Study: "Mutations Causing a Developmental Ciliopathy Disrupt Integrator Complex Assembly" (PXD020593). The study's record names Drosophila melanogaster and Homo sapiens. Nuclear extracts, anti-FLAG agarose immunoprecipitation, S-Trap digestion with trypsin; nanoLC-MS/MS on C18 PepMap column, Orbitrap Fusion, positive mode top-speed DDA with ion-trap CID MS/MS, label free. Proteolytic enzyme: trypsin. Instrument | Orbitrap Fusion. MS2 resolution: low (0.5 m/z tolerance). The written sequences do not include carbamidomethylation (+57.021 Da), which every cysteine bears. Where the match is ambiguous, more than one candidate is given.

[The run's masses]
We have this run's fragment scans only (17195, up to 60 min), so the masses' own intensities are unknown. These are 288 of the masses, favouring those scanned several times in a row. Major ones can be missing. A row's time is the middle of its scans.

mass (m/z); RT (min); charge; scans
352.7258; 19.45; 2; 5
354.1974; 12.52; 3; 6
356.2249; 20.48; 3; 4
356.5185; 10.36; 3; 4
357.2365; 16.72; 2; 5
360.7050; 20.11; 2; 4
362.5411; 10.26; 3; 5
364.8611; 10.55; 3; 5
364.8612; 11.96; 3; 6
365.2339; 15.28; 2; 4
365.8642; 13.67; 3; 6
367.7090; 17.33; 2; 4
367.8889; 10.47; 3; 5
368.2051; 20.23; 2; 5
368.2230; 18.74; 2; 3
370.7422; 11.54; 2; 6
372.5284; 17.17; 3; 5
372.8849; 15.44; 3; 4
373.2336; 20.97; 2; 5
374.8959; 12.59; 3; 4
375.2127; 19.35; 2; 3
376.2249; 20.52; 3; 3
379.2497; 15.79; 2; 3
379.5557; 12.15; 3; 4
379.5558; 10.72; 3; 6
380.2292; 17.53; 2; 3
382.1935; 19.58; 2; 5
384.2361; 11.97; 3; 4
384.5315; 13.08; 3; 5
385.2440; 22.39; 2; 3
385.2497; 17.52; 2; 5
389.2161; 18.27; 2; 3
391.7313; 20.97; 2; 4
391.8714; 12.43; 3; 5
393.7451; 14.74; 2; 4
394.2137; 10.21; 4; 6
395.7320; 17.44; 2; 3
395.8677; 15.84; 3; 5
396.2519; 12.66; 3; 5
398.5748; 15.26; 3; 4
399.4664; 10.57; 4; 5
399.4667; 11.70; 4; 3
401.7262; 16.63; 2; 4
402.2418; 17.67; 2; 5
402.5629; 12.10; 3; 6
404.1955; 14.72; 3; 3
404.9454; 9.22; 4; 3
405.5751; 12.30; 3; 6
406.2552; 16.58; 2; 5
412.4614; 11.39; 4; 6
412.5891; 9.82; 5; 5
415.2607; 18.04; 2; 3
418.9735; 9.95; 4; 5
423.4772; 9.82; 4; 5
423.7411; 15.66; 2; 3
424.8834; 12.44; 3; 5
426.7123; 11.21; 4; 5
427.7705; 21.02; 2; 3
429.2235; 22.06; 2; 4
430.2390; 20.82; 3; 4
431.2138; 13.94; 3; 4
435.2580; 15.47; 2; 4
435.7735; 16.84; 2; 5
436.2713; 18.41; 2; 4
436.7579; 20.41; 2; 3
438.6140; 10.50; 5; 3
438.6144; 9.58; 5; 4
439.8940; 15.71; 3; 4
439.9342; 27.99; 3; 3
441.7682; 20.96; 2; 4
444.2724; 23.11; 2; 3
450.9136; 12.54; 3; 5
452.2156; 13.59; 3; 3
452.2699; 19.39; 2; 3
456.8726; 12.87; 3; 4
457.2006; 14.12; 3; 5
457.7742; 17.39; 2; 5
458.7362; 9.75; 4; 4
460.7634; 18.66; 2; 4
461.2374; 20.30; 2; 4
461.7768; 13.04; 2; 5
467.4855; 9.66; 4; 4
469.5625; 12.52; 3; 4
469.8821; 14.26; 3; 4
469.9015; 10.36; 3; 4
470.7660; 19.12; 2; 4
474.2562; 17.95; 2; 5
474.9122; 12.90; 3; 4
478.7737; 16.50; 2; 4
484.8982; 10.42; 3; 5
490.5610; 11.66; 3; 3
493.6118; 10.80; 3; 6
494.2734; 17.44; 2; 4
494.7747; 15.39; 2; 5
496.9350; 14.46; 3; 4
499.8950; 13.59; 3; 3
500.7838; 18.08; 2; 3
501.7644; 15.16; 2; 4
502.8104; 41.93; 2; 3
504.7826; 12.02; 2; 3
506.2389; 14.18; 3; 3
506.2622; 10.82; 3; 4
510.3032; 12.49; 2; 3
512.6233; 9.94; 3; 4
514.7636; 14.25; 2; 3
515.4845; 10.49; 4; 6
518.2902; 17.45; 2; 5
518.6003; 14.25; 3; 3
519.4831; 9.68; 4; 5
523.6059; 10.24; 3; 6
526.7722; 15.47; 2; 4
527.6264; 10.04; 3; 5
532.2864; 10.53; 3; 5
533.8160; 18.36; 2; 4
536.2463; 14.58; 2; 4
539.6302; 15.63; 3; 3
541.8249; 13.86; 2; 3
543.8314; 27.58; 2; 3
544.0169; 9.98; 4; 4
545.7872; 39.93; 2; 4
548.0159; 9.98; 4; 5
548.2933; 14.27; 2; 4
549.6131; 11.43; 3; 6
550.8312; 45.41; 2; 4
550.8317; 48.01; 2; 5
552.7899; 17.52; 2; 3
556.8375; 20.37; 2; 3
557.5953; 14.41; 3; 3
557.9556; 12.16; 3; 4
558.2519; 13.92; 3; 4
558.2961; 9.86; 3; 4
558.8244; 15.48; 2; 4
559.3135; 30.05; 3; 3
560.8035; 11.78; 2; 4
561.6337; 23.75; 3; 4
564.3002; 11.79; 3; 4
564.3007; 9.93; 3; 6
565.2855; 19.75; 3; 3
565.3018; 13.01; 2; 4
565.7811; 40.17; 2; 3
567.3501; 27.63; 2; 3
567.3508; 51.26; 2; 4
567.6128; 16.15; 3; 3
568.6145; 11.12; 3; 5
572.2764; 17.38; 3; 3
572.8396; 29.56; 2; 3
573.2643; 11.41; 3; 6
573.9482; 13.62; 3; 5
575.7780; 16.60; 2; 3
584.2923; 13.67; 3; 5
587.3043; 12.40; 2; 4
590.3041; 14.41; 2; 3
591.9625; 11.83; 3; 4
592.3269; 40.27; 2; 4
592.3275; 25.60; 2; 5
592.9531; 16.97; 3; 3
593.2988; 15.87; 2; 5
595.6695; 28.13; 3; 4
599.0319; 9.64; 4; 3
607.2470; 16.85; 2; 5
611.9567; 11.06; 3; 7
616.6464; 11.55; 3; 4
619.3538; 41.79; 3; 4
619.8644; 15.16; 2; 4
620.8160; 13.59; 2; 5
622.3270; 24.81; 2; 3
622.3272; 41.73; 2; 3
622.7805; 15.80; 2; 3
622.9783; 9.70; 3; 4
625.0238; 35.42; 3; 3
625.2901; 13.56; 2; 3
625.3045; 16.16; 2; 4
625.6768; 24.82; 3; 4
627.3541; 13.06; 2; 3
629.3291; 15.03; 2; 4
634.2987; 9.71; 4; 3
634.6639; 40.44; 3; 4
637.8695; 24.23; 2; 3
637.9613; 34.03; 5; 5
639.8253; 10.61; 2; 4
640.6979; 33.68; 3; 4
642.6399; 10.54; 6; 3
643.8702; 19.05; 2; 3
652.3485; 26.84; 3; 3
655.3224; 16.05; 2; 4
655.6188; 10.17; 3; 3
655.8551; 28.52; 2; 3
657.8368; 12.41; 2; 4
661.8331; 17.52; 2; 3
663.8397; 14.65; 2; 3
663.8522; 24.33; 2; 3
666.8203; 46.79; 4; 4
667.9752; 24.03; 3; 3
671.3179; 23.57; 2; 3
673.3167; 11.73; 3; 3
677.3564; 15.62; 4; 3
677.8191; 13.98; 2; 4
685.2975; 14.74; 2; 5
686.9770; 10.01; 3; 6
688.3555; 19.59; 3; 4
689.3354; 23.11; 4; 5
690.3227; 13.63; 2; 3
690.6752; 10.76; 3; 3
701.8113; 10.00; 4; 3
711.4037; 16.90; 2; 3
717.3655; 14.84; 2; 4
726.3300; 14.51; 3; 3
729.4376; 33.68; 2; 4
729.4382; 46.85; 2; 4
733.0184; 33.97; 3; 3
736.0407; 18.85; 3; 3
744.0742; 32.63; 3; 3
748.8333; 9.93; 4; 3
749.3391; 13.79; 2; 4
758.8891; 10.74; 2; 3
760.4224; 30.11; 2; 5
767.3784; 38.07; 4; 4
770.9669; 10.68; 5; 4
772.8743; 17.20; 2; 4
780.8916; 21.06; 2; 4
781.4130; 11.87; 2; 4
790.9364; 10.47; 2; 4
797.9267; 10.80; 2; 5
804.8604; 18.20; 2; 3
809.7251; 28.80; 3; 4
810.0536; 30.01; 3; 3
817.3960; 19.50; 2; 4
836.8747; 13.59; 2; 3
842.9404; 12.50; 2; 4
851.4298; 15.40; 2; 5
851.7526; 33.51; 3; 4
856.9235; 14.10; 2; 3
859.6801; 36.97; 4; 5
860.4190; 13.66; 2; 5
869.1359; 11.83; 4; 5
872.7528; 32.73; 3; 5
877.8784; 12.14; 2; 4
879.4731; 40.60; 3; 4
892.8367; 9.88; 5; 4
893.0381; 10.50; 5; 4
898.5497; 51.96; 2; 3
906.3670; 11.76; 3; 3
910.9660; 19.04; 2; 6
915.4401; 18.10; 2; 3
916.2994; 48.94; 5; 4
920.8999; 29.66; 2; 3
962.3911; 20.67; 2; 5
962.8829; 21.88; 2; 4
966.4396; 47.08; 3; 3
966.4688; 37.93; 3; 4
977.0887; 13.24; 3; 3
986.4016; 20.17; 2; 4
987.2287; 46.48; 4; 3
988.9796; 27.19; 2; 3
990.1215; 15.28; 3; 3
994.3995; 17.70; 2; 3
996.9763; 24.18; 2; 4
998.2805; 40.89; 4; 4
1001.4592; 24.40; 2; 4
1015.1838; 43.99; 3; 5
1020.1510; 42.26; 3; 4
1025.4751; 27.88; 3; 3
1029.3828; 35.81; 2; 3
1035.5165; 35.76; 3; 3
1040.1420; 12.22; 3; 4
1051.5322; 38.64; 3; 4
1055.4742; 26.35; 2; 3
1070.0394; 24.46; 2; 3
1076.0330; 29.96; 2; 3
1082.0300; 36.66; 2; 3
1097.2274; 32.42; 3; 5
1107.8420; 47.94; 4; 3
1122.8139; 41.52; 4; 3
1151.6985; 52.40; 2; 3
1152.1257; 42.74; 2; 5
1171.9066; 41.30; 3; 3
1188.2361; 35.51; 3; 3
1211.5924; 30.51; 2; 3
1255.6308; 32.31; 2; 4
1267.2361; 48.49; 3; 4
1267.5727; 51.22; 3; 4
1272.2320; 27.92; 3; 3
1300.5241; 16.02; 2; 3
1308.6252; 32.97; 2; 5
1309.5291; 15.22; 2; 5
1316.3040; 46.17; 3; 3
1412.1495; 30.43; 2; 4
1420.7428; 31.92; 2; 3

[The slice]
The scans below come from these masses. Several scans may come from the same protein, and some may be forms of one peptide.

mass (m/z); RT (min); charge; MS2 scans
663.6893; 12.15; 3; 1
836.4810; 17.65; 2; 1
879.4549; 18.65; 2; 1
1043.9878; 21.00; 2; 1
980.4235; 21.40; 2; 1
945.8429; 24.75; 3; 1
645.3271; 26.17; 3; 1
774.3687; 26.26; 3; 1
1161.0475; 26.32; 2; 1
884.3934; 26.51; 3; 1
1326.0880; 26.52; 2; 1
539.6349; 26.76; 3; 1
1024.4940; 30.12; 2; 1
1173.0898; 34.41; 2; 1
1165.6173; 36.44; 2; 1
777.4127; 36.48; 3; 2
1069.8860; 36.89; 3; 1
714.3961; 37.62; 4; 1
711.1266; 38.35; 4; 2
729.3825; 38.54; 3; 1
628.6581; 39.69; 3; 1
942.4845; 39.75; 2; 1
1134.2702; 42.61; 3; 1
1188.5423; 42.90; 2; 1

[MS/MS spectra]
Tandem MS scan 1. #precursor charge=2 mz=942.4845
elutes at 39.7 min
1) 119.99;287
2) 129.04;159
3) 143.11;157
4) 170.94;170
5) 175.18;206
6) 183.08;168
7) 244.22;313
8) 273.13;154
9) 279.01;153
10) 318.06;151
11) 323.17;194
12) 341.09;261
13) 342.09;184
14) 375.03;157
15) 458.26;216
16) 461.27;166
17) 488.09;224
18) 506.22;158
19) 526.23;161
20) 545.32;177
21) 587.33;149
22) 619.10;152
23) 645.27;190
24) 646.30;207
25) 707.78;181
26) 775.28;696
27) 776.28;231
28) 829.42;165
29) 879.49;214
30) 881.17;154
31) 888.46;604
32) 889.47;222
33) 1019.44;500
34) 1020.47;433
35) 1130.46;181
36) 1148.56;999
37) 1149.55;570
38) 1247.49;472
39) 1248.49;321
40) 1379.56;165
Sequences that fit: {"GLSTFMVEMIETSGIIR": 0.99}
What each peak is: 119.99 [imm F], 143.11 [a2], 170.94 [b2], 175.18 [y1], 341.09 [b4-H2O], 458.26 [y4], 488.09 [b5-H2O], 506.22 [b5], 545.32 [y5], 619.10 [b6-H2O], 646.30 [y6], 775.28 [y7], 776.28 [y7 isotope], 888.46 [y8], 889.47 [y8 isotope], 1019.44 [y9], 1130.46 [y10-H2O], 1148.56 [y10], 1149.55 [y10 isotope], 1247.49 [y11], 1248.49 [y11 isotope]

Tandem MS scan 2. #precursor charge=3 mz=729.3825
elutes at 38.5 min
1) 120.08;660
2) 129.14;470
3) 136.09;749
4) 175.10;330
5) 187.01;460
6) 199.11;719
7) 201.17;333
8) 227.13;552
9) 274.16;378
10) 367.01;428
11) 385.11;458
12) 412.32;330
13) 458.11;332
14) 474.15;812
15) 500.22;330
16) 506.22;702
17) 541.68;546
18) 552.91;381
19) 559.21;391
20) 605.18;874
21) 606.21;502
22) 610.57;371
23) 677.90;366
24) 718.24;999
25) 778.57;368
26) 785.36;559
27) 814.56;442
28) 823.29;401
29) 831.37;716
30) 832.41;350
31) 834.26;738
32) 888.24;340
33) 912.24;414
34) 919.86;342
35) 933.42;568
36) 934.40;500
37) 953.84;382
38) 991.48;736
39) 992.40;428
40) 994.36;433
Sequences that fit: {"EALANNDLAVAICLLMAQQK": 0.90}
What each peak is: 385.11 [b4], 474.15 [y4], 506.22 [b10^2], 541.68 [b11^2], 605.18 [y5], 718.24 [y6], 823.29 [b8-H2O], 831.37 [y7], 832.41 [y7 isotope], 912.24 [b9], 991.48 [y8], 992.40 [y8 isotope]

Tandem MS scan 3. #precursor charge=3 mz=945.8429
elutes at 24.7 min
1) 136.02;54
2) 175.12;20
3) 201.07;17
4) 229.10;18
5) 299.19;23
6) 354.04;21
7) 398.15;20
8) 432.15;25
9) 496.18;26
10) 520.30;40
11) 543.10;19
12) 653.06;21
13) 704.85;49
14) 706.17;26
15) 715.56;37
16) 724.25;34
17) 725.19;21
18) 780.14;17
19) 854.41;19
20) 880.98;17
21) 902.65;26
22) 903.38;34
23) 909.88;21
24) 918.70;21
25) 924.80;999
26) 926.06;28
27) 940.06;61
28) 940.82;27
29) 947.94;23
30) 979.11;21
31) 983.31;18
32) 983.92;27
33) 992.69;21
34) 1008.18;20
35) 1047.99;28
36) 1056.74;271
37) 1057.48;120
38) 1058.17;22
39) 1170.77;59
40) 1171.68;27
Sequences that fit: no confident match

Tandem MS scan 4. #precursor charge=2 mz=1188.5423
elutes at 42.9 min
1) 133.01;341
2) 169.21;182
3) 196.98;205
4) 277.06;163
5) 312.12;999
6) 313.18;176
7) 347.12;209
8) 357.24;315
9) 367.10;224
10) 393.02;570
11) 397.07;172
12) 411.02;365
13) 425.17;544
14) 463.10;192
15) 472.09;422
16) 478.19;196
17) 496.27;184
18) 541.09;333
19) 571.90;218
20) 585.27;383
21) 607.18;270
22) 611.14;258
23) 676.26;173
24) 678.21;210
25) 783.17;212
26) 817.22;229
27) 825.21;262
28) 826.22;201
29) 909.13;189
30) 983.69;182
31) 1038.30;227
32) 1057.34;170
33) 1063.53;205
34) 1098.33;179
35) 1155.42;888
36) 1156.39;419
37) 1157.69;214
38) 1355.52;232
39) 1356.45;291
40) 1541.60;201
Sequences that fit: {"YSCPVDIWSIGCIFAEMATR": 0.99}
What each peak is: 347.12 [y3], 393.02 [b3-H2O], 411.02 [b3], 478.19 [y4], 607.18 [b5 or y5], 678.21 [y6], 817.22 [b7-H2O], 825.21 [y7], 983.69 [y17^2], 1063.53 [y18^2], 1098.33 [y9], 1155.42 [y10], 1156.39 [y10 isotope], 1355.52 [y12], 1541.60 [y13]

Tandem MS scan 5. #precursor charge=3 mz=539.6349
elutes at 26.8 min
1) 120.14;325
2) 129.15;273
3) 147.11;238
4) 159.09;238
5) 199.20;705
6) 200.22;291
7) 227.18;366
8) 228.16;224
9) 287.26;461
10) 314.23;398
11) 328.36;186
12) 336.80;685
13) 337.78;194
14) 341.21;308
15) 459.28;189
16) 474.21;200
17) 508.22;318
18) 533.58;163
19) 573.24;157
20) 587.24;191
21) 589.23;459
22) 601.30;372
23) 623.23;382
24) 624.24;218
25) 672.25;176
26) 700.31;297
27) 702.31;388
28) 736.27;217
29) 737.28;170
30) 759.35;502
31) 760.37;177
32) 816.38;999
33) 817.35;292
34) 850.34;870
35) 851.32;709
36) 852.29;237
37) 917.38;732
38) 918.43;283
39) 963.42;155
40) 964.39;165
Sequences that fit: {"PKDFLVTGGLDDLVK": 0.99}
What each peak is: 120.14 [imm F], 147.11 [y1], 341.21 [b3 or y3-H2O], 459.28 [y9^2], 474.21 [y4], 533.58 [parent-H2O^3], 573.24 [a5], 589.23 [y5], 601.30 [b5], 700.31 [b6], 702.31 [y6], 736.27 [b14^2], 759.35 [y7], 816.38 [y8], 817.35 [y8 isotope], 917.38 [y9], 918.43 [y9 isotope]

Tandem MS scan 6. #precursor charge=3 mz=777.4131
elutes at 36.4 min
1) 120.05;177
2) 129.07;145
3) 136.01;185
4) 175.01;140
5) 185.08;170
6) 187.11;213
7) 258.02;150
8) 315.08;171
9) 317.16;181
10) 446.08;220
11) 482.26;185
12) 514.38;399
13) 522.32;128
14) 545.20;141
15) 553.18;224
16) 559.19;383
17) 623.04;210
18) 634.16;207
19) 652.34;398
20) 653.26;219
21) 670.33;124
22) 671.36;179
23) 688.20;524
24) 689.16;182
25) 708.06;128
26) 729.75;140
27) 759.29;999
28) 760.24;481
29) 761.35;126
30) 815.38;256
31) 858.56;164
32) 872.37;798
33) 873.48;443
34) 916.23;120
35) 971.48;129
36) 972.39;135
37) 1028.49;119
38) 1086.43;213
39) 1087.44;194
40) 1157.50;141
Sequences that fit: {"TPIGLAVYTEQADVLAELEAAR": 0.99}
What each peak is: 136.01 [imm Y], 175.01 [y1], 317.16 [y3], 446.08 [y4], 482.26 [b5], 553.18 [b6], 559.19 [y5], 623.04 [b12^2], 652.34 [b7], 653.26 [b7 isotope], 670.33 [y6-H2O], 688.20 [y6], 689.16 [y6 isotope], 708.06 [y13^2], 729.75 [b14^2], 759.29 [y7], 760.24 [y7 isotope], 815.38 [b8], 872.37 [y8], 873.48 [y8 isotope], 971.48 [y9], 972.39 [y18-H2O^2], 1086.43 [y10], 1157.50 [y11]

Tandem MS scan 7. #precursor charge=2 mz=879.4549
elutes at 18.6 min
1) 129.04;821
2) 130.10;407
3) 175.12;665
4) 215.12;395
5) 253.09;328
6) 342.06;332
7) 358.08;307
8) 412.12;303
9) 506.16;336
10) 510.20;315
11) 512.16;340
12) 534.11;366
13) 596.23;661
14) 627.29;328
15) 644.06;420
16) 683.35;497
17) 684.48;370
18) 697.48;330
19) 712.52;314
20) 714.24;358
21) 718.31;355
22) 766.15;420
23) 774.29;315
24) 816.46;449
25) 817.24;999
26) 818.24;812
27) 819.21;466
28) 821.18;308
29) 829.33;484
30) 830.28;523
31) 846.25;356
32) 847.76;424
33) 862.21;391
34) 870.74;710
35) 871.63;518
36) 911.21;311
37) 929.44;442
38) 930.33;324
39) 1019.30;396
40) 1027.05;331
Sequences that fit: {"IRLESDDEGVPSTAIR": 0.90}
What each peak is: 175.12 [y1], 253.09 [b2-NH3], 512.16 [b4], 714.24 [b6], 829.33 [b7], 870.74 [parent-H2O^2], 929.44 [y9], 930.33 [y9 isotope]

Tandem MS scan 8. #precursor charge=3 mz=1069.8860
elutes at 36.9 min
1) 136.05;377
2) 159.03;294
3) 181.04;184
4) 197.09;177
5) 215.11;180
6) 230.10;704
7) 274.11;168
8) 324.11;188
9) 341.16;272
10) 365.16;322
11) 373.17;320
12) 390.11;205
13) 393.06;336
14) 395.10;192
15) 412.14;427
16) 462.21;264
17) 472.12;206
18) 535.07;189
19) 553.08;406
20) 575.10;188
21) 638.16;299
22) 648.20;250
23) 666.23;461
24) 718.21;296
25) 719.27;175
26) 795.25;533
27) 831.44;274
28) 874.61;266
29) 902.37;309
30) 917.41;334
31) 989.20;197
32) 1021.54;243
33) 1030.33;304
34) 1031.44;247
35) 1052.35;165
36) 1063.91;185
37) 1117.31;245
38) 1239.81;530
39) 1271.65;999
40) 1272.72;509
Sequences that fit: {"TGAYCIPVLEQIDPTKDYIQALVM(+15.99)VPTR": 0.99}
What each peak is: 136.05 [imm Y], 159.03 [b2], 197.09 [b4^2], 230.10 [b3], 373.17 [y3], 393.06 [b4], 472.12 [y4], 535.07 [b5-H2O], 553.08 [b5], 638.16 [a6], 648.20 [b6-H2O], 666.23 [b6], 718.21 [y6], 719.27 [y6 isotope], 831.44 [y7], 874.61 [y15^2], 902.37 [y8], 1030.33 [y9 or y27-H2O^3], 1052.35 [y18^2], 1063.91 [parent-H2O^3], 1117.31 [y19^2], 1271.65 [y22^2]

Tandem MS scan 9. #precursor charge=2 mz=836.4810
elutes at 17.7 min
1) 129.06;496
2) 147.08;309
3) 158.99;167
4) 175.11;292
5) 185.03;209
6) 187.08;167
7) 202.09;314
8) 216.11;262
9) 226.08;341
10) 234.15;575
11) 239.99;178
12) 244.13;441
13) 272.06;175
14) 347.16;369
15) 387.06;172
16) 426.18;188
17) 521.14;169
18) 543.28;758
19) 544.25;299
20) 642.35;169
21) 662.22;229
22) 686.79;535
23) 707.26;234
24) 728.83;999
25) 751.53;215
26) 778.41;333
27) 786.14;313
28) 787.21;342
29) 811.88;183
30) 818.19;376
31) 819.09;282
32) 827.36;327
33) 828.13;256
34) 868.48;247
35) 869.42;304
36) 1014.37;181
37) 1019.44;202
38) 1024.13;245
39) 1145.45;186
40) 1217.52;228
Sequences that fit: {"SQPIVQHVQLVAQPK": 0.90}
What each peak is: 129.06 [y1-H2O], 147.08 [y1], 216.11 [b2], 226.08 [y2-H2O], 244.13 [y2], 426.18 [b4], 728.83 [y13^2], 827.36 [parent-H2O^2], 1019.44 [y9]

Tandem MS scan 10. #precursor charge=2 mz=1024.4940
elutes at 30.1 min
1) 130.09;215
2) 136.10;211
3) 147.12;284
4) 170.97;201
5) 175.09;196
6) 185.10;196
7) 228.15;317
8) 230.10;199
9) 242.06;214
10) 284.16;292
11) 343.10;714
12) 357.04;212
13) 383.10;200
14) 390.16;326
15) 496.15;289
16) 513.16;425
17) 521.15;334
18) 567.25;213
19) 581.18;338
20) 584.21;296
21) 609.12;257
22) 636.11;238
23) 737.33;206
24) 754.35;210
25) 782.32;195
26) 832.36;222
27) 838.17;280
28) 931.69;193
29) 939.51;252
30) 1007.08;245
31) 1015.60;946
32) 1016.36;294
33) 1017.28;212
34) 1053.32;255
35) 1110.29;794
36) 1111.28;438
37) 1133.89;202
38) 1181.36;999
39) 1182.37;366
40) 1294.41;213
Sequences that fit: {"GIINDLQIAGNTSDDMGWK": 0.99}
What each peak is: 130.09 [y1-NH3], 147.12 [y1], 170.97 [b2], 284.16 [b3], 390.16 [y3], 496.15 [b5-NH3], 513.16 [b5], 521.15 [y4], 609.12 [b6-NH3], 636.11 [y5], 737.33 [b7-NH3], 754.35 [b7], 838.17 [y7], 939.51 [y17^2 or y8], 1015.60 [parent-H2O^2], 1053.32 [y9], 1110.29 [y10], 1111.28 [y10 isotope], 1181.36 [y11], 1182.37 [y11 isotope], 1294.41 [y12]

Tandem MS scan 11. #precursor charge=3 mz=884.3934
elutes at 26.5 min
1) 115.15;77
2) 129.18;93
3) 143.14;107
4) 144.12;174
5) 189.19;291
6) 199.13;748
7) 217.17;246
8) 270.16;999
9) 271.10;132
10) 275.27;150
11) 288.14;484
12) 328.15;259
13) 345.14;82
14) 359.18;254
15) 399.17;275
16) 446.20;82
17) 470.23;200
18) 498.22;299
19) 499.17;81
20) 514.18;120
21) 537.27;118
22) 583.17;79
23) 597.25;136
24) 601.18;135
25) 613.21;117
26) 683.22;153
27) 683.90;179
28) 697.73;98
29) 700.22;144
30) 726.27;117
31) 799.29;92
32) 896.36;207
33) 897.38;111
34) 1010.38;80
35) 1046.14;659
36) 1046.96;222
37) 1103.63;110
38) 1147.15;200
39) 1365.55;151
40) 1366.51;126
Sequences that fit: {"DTAASDPDDAVVEPEENPFDFDKK": 0.90}
What each peak is: 129.18 [y1-H2O], 189.19 [a2], 199.13 [b2-H2O], 217.17 [b2], 270.16 [b3-H2O], 275.27 [y2], 288.14 [b3], 359.18 [b4], 446.20 [b5], 537.27 [y4], 583.17 [y15-NH3^3], 683.22 [b14-H2O^2 or y11^2], 697.73 [y18^3], 799.29 [y6], 896.36 [y7], 897.38 [y7 isotope], 1010.38 [y8], 1046.14 [y18^2], 1103.63 [y19^2], 1147.15 [y20^2], 1365.55 [y11], 1366.51 [y11 isotope]

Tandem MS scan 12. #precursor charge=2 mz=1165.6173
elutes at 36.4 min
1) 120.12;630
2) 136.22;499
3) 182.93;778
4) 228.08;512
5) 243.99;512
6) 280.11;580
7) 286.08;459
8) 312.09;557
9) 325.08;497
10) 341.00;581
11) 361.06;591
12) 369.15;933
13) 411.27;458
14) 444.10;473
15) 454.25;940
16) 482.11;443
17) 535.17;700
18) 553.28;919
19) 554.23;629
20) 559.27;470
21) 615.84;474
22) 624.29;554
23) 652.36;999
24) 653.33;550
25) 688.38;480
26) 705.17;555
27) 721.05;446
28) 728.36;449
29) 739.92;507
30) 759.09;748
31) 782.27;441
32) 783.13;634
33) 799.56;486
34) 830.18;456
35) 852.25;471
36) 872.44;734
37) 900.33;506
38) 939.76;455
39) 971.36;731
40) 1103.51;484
The same neutral mass as scan 6, in a different charge state and at about the same time. Shared peaks include that scan's b5, b6, b7, y5, y6, y8 and y9.
Sequences that fit: {"TPIGLAVYTEQADVLAELEAAR": 0.90}
What each peak is: 136.22 [imm Y], 228.08 [y2-H2O], 312.09 [b3], 369.15 [b4], 454.25 [a5], 482.11 [b5], 553.28 [b6], 559.27 [y5], 652.36 [b7], 653.33 [b7 isotope], 688.38 [y6], 872.44 [y8], 971.36 [y9]

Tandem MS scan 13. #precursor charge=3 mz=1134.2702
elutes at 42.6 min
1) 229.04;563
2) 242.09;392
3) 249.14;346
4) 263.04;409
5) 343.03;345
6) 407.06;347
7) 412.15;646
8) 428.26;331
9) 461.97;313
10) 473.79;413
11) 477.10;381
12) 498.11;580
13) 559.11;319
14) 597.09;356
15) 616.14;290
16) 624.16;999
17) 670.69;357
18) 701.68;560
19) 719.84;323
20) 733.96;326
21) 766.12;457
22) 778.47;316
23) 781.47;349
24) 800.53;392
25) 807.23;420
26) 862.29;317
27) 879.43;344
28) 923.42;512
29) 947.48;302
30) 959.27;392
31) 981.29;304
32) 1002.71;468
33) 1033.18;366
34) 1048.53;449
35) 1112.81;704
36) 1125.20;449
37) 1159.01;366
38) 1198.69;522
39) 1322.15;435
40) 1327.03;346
Sequences that fit: {"IQVAIQQLSTAGNNVDINVEDLTQLVTQFTK": 0.60}
What each peak is: 242.09 [b2], 412.15 [b4], 624.16 [y5], 781.47 [b7]

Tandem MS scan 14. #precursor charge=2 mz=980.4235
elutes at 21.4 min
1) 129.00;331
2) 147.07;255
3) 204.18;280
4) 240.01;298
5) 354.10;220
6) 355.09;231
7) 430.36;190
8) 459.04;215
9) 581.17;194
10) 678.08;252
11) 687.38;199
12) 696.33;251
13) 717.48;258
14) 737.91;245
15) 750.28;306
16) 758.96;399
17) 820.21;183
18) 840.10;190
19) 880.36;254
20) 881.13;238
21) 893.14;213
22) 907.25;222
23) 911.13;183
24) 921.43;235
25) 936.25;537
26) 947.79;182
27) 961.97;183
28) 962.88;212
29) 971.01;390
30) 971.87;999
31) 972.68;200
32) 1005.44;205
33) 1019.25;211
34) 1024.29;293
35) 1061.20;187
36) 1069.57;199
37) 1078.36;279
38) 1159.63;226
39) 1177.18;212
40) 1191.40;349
Sequences that fit: {"EENAHDSQLWACTWGR": 0.99}
What each peak is: 355.09 [b3-H2O], 581.17 [b5], 678.08 [b6-H2O], 696.33 [b6], 750.28 [y6], 758.96 [y12^2], 911.13 [b8], 936.25 [y7], 971.01 [parent-H2O^2], 1024.29 [b9]

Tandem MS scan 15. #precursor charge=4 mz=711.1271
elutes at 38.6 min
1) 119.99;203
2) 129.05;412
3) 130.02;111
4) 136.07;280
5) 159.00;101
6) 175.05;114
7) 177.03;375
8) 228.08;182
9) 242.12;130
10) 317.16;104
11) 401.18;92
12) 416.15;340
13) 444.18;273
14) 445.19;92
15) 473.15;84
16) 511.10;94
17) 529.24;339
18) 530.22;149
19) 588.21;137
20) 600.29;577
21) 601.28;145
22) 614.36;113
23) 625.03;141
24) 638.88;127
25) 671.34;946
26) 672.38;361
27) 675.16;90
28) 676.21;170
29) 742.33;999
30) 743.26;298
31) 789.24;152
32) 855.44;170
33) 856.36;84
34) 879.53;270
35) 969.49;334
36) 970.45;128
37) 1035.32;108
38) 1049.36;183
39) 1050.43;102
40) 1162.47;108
Sequences that fit: no reliable match

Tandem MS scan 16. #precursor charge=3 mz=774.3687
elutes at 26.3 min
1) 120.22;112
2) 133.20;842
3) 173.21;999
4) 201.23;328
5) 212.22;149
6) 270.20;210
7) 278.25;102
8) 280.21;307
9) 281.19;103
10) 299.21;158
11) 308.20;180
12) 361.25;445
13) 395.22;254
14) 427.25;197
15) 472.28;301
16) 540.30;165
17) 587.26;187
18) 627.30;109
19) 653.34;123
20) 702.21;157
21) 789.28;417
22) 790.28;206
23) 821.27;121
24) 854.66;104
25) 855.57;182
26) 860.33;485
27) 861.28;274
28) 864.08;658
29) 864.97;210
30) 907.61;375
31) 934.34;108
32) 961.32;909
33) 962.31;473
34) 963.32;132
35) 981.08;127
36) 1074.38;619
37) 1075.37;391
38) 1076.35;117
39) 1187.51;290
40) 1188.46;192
Sequences that fit: {"SLCFSPNSQLLLTASDDGHMK": 0.99}
What each peak is: 120.22 [imm F], 173.21 [a2], 201.23 [b2], 278.25 [y2], 361.25 [b3], 395.22 [y7^2], 472.28 [y4], 587.26 [y5], 702.21 [y6], 789.28 [y7], 790.28 [y7 isotope], 860.33 [y8], 861.28 [y8 isotope], 864.08 [y16^2], 907.61 [y17^2], 961.32 [y9], 962.31 [y9 isotope], 981.08 [y18^2], 1074.38 [y10], 1075.37 [y10 isotope], 1187.51 [y11], 1188.46 [y11 isotope]

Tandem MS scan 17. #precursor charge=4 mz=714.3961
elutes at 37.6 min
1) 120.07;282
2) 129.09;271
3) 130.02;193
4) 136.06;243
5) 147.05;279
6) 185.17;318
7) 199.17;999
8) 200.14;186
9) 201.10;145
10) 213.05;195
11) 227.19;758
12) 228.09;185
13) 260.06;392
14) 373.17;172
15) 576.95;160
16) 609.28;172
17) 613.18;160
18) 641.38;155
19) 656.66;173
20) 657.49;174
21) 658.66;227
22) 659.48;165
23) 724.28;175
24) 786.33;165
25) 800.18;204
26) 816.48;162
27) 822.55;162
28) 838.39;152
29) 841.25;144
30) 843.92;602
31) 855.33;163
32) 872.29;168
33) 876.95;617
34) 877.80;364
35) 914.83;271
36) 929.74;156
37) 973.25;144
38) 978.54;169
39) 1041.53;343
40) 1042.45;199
Sequences that fit: {"ILVLDEADKLLSLDFQGM(+15.99)LDHVILK": 0.99}
What each peak is: 120.07 [imm F], 129.09 [y1-H2O], 147.05 [y1], 199.17 [a2], 227.19 [b2], 260.06 [y2], 373.17 [y3], 609.28 [y5], 724.28 [y6], 816.48 [y14^2], 843.92 [b15^2 or y22^3], 876.95 [y23^3], 929.74 [y16^2], 1041.53 [y9], 1042.45 [y9 isotope]

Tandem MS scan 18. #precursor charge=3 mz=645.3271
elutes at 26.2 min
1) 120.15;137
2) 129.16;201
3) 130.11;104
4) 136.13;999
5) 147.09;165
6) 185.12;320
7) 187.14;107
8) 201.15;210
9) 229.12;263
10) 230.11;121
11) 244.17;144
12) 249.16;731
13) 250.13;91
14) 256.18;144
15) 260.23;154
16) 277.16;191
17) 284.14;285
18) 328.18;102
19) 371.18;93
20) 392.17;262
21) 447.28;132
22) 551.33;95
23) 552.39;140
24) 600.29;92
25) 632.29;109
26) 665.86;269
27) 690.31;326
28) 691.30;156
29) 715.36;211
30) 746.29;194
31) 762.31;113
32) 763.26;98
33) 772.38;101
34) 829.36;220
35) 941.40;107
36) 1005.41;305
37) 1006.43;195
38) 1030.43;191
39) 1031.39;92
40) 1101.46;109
Sequences that fit: {"YLDLVNDAGNLGHYEIK": 0.99}
What each peak is: 129.16 [y1-H2O], 136.13 [imm Y], 147.09 [y1], 249.16 [a2], 260.23 [y2], 277.16 [b2], 371.18 [y3-H2O], 392.17 [b3], 551.33 [y10^2], 552.39 [y4], 665.86 [y12^2], 690.31 [a6], 715.36 [y13^2], 746.29 [y6], 772.38 [y14^2], 1030.43 [y9], 1031.39 [y9 isotope], 1101.46 [y10]

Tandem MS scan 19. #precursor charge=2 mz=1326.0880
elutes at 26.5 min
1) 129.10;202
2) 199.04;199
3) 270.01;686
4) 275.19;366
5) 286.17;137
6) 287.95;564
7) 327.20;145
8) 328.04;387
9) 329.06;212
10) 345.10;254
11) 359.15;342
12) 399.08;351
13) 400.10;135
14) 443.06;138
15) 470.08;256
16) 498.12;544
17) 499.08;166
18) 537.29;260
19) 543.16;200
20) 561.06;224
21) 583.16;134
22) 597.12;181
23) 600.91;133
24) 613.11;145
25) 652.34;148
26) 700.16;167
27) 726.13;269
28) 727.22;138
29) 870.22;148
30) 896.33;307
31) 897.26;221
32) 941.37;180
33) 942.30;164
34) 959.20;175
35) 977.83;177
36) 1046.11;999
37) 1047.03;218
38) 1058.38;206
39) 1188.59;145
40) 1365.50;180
Same neutral mass as scan 11, in a different charge state and at about the same time. Recurring here: scan 11's b3, b4, y2, y4, y7 and y18^2.
Sequences that fit: {"DTAASDPDDAVVEPEENPFDFDKK": 0.90}
What each peak is: 129.10 [y1-H2O], 199.04 [b2-H2O], 270.01 [b3-H2O], 275.19 [y2], 287.95 [b3], 359.15 [b4], 537.29 [y4], 543.16 [b6-H2O], 561.06 [b6], 652.34 [y5], 870.22 [b9-H2O], 896.33 [y7], 897.26 [y7 isotope], 941.37 [b10-H2O], 959.20 [b10], 1046.11 [y18^2], 1058.38 [b11], 1365.50 [y11 or b14-H2O]

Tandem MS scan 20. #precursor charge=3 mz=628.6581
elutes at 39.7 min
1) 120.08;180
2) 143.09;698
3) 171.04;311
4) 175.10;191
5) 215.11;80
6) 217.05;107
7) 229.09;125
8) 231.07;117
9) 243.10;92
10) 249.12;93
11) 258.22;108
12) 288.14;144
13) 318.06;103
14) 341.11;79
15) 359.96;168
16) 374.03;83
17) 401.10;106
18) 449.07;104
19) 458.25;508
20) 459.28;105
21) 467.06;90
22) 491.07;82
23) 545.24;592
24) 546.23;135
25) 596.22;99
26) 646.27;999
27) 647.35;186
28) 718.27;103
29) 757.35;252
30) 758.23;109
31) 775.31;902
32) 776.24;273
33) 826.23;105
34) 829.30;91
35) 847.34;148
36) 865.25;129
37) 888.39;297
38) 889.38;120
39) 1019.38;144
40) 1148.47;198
The same neutral mass as scan 1, in a different charge state and at about the same time. Shared peaks include that scan's y1, y4, y5, y6, y7, y8, y9 and y10.
Sequences that fit: {"GLSTFMVEMIETSGIIR": 0.99}
What each peak is: 120.08 [imm F], 143.09 [a2], 171.04 [b2], 175.10 [y1], 288.14 [y2], 341.11 [b4-H2O], 401.10 [y3], 458.25 [y4], 459.28 [y4 isotope], 545.24 [y5], 546.23 [y5 isotope], 646.27 [y6], 647.35 [y6 isotope], 718.27 [b7-H2O], 757.35 [y7-H2O], 758.23 [y7-H2O isotope], 775.31 [y7], 776.24 [y7 isotope], 847.34 [b8-H2O], 865.25 [b8], 888.39 [y8], 889.38 [y8 isotope], 1019.38 [y9], 1148.47 [y10]

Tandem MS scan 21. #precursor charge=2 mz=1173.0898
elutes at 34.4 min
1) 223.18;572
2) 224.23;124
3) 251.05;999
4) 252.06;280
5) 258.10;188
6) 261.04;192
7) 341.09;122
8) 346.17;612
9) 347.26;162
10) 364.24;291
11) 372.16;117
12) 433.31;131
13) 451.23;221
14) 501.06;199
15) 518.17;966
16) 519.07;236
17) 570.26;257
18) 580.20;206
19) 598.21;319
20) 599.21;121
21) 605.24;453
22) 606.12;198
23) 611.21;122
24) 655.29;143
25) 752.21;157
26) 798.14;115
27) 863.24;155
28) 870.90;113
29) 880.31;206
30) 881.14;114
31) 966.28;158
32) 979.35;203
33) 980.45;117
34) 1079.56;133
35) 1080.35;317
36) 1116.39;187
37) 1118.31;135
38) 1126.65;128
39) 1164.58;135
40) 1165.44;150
Sequences that fit: {"HLLSFGPVDLWTVQFSPCNK": 0.99}
What each peak is: 223.18 [a2], 251.05 [b2], 261.04 [y2], 346.17 [b3-H2O], 364.24 [b3], 451.23 [b4], 501.06 [y4-NH3], 518.17 [y4], 519.07 [y4 isotope], 570.26 [a5], 580.20 [b5-H2O], 598.21 [b5], 599.21 [b5 isotope], 605.24 [y5], 606.12 [y5 isotope], 655.29 [b6], 752.21 [y6 or b7], 863.24 [y7-NH3], 870.90 [b15^2], 880.31 [y7], 881.14 [y7 isotope], 966.28 [b9], 979.35 [y8], 980.45 [y8 isotope], 1079.56 [b10], 1080.35 [y9]

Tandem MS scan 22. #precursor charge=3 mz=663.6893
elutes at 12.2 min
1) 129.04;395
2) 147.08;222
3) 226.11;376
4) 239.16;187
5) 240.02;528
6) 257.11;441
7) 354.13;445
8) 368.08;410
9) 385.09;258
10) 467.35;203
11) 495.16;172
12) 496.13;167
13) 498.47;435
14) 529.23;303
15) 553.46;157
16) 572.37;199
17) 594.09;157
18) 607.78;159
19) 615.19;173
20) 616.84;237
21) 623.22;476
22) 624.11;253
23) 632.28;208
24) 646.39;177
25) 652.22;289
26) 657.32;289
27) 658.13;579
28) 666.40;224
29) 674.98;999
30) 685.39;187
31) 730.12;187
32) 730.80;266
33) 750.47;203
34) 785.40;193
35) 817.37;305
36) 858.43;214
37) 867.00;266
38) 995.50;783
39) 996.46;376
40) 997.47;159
Sequences that fit: {"QQQQQPQQPIQKPDVAK": 0.99}
What each peak is: 129.04 [y1-H2O], 147.08 [y1], 240.02 [b2-NH3], 257.11 [b2], 368.08 [b3-NH3], 385.09 [b3], 495.16 [b4-H2O], 498.47 [y9^2], 529.23 [y5], 553.46 [y10-H2O^2], 623.22 [b5-H2O], 624.11 [b5-H2O isotope], 657.32 [y6], 674.98 [y12^2], 730.80 [b12^2], 785.40 [y7], 858.43 [y15-NH3^2 or y15-H2O^2], 867.00 [y15^2], 995.50 [y9], 996.46 [y9 isotope]

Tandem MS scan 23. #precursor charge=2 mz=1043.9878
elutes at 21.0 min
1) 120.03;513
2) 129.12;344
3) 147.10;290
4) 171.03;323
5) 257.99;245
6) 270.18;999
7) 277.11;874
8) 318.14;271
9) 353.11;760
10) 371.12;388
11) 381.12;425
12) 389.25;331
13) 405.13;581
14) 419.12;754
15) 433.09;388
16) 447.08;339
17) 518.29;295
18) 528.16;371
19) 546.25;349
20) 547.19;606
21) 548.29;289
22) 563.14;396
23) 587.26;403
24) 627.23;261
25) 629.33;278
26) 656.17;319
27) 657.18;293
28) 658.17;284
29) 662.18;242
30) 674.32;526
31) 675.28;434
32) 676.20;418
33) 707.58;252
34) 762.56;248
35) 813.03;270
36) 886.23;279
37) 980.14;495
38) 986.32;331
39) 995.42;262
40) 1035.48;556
Sequences that fit: {"TPATYADAETTSTDDSSILK": 0.90}
What each peak is: 129.12 [y1-H2O], 147.10 [y1], 171.03 [a2], 270.18 [b3], 353.11 [b4-H2O], 371.12 [b4], 547.19 [y5], 548.29 [y5 isotope], 587.26 [b6-H2O], 662.18 [y6]

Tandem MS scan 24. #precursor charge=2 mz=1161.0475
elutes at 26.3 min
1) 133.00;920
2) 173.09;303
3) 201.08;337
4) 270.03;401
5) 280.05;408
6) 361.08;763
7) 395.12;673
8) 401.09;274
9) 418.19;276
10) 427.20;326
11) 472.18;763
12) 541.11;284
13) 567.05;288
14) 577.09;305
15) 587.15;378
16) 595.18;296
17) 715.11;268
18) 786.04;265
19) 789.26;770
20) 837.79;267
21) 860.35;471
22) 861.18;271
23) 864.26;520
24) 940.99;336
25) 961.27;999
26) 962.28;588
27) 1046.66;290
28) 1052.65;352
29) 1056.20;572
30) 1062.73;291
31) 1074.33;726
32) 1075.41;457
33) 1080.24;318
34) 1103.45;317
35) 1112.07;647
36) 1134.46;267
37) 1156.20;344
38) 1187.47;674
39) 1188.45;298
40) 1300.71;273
The same neutral mass as scan 16, in a different charge state and at about the same time. Recurring here: scan 16's b3, y4, y5, y7, y8, y9, y10 and y11.
Sequences that fit: {"SLCFSPNSQLLLTASDDGHMK": 0.99}
What each peak is: 173.09 [a2], 201.08 [b2], 361.08 [b3], 472.18 [y4], 567.05 [a5], 577.09 [b5-H2O], 587.15 [y5], 595.18 [b5], 715.11 [y13^2], 789.26 [y7], 860.35 [y8], 861.18 [y8 isotope], 961.27 [y9], 962.28 [y9 isotope], 1074.33 [y10], 1075.41 [y10 isotope], 1134.46 [b10], 1187.47 [y11], 1188.45 [y11 isotope], 1300.71 [y12]

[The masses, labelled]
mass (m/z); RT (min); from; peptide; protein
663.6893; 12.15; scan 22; QQQQQPQQPIQKPDVAK; Gorab
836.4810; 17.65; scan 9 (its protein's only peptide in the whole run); SQPIVQHVQLVAQPK; Uncharacterized protein, isoform E (Q8IPA8) (rests on one peptide)
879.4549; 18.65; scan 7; IRLESDDEGVPSTAIR; Cdk1
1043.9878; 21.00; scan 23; TPATYADAETTSTDDSSILK; Gorab
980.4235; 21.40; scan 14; EENAHDSQLWACTWGR; Ski8
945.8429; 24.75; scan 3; unknown; -
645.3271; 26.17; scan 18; YLDLVNDAGNLGHYEIK; spel1
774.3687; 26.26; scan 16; SLCFSPNSQLLLTASDDGHMK; Ski8
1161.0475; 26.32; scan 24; SLCFSPNSQLLLTASDDGHMK; Ski8
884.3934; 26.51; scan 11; DTAASDPDDAVVEPEENPFDFDKK; Ski8
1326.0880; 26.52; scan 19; DTAASDPDDAVVEPEENPFDFDKK; Ski8
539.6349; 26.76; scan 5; PKDFLVTGGLDDLVK; Ski8
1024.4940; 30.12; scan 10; GIINDLQIAGNTSDDMGWK; me31B
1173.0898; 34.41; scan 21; HLLSFGPVDLWTVQFSPCNK; Ski8
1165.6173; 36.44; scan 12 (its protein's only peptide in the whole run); TPIGLAVYTEQADVLAELEAAR; Atac3 (rests on one peptide)
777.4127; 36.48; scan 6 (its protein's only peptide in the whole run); TPIGLAVYTEQADVLAELEAAR; Atac3 (rests on one peptide)
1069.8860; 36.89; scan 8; TGAYCIPVLEQIDPTKDYIQALVM(+15.99)VPTR; me31B
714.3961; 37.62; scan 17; ILVLDEADKLLSLDFQGM(+15.99)LDHVILK; me31B
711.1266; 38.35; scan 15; unknown; -
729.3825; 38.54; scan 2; EALANNDLAVAICLLMAQQK; tho2
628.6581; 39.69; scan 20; GLSTFMVEMIETSGIIR; spel1
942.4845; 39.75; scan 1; GLSTFMVEMIETSGIIR; spel1
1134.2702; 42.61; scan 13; IQVAIQQLSTAGNNVDINVEDLTQLVTQFTK (uncertain); spel1, if the peptide is right
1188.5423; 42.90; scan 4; YSCPVDIWSIGCIFAEMATR; Cdk1

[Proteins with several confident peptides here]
- Scans 1, 18 and 20: 2 peptides of DNA mismatch repair protein spellchecker 1 (spel1, P43248). These scans cover residues 273-289 and 719-735 of its 917 residues. Scan 13 may belong here too.
- Scans 4 and 7: 2 peptides of Cyclin-dependent kinase 1 (Cdk1, P23572). These scans cover residues 35-50 and 181-200 of its 297 residues.
- Scans 5, 11, 14, 16, 19, 21 and 24: 5 peptides of Uncharacterized protein (Ski8, Q9XZ19). These scans cover residues 8-47, 51-65, 121-140 and 217-237 of its 331 residues.
- Scans 8, 10 and 17: 3 peptides of ATP-dependent RNA helicase me31b (me31B, P23128). These scans cover residues 17-35, 109-136 and 203-227 of its 459 residues.
- Scans 22 and 23: 2 peptides of RAB6-interacting golgin (Gorab, Q8IQQ4). These scans cover residues 61-77 and 132-151 of its 338 residues.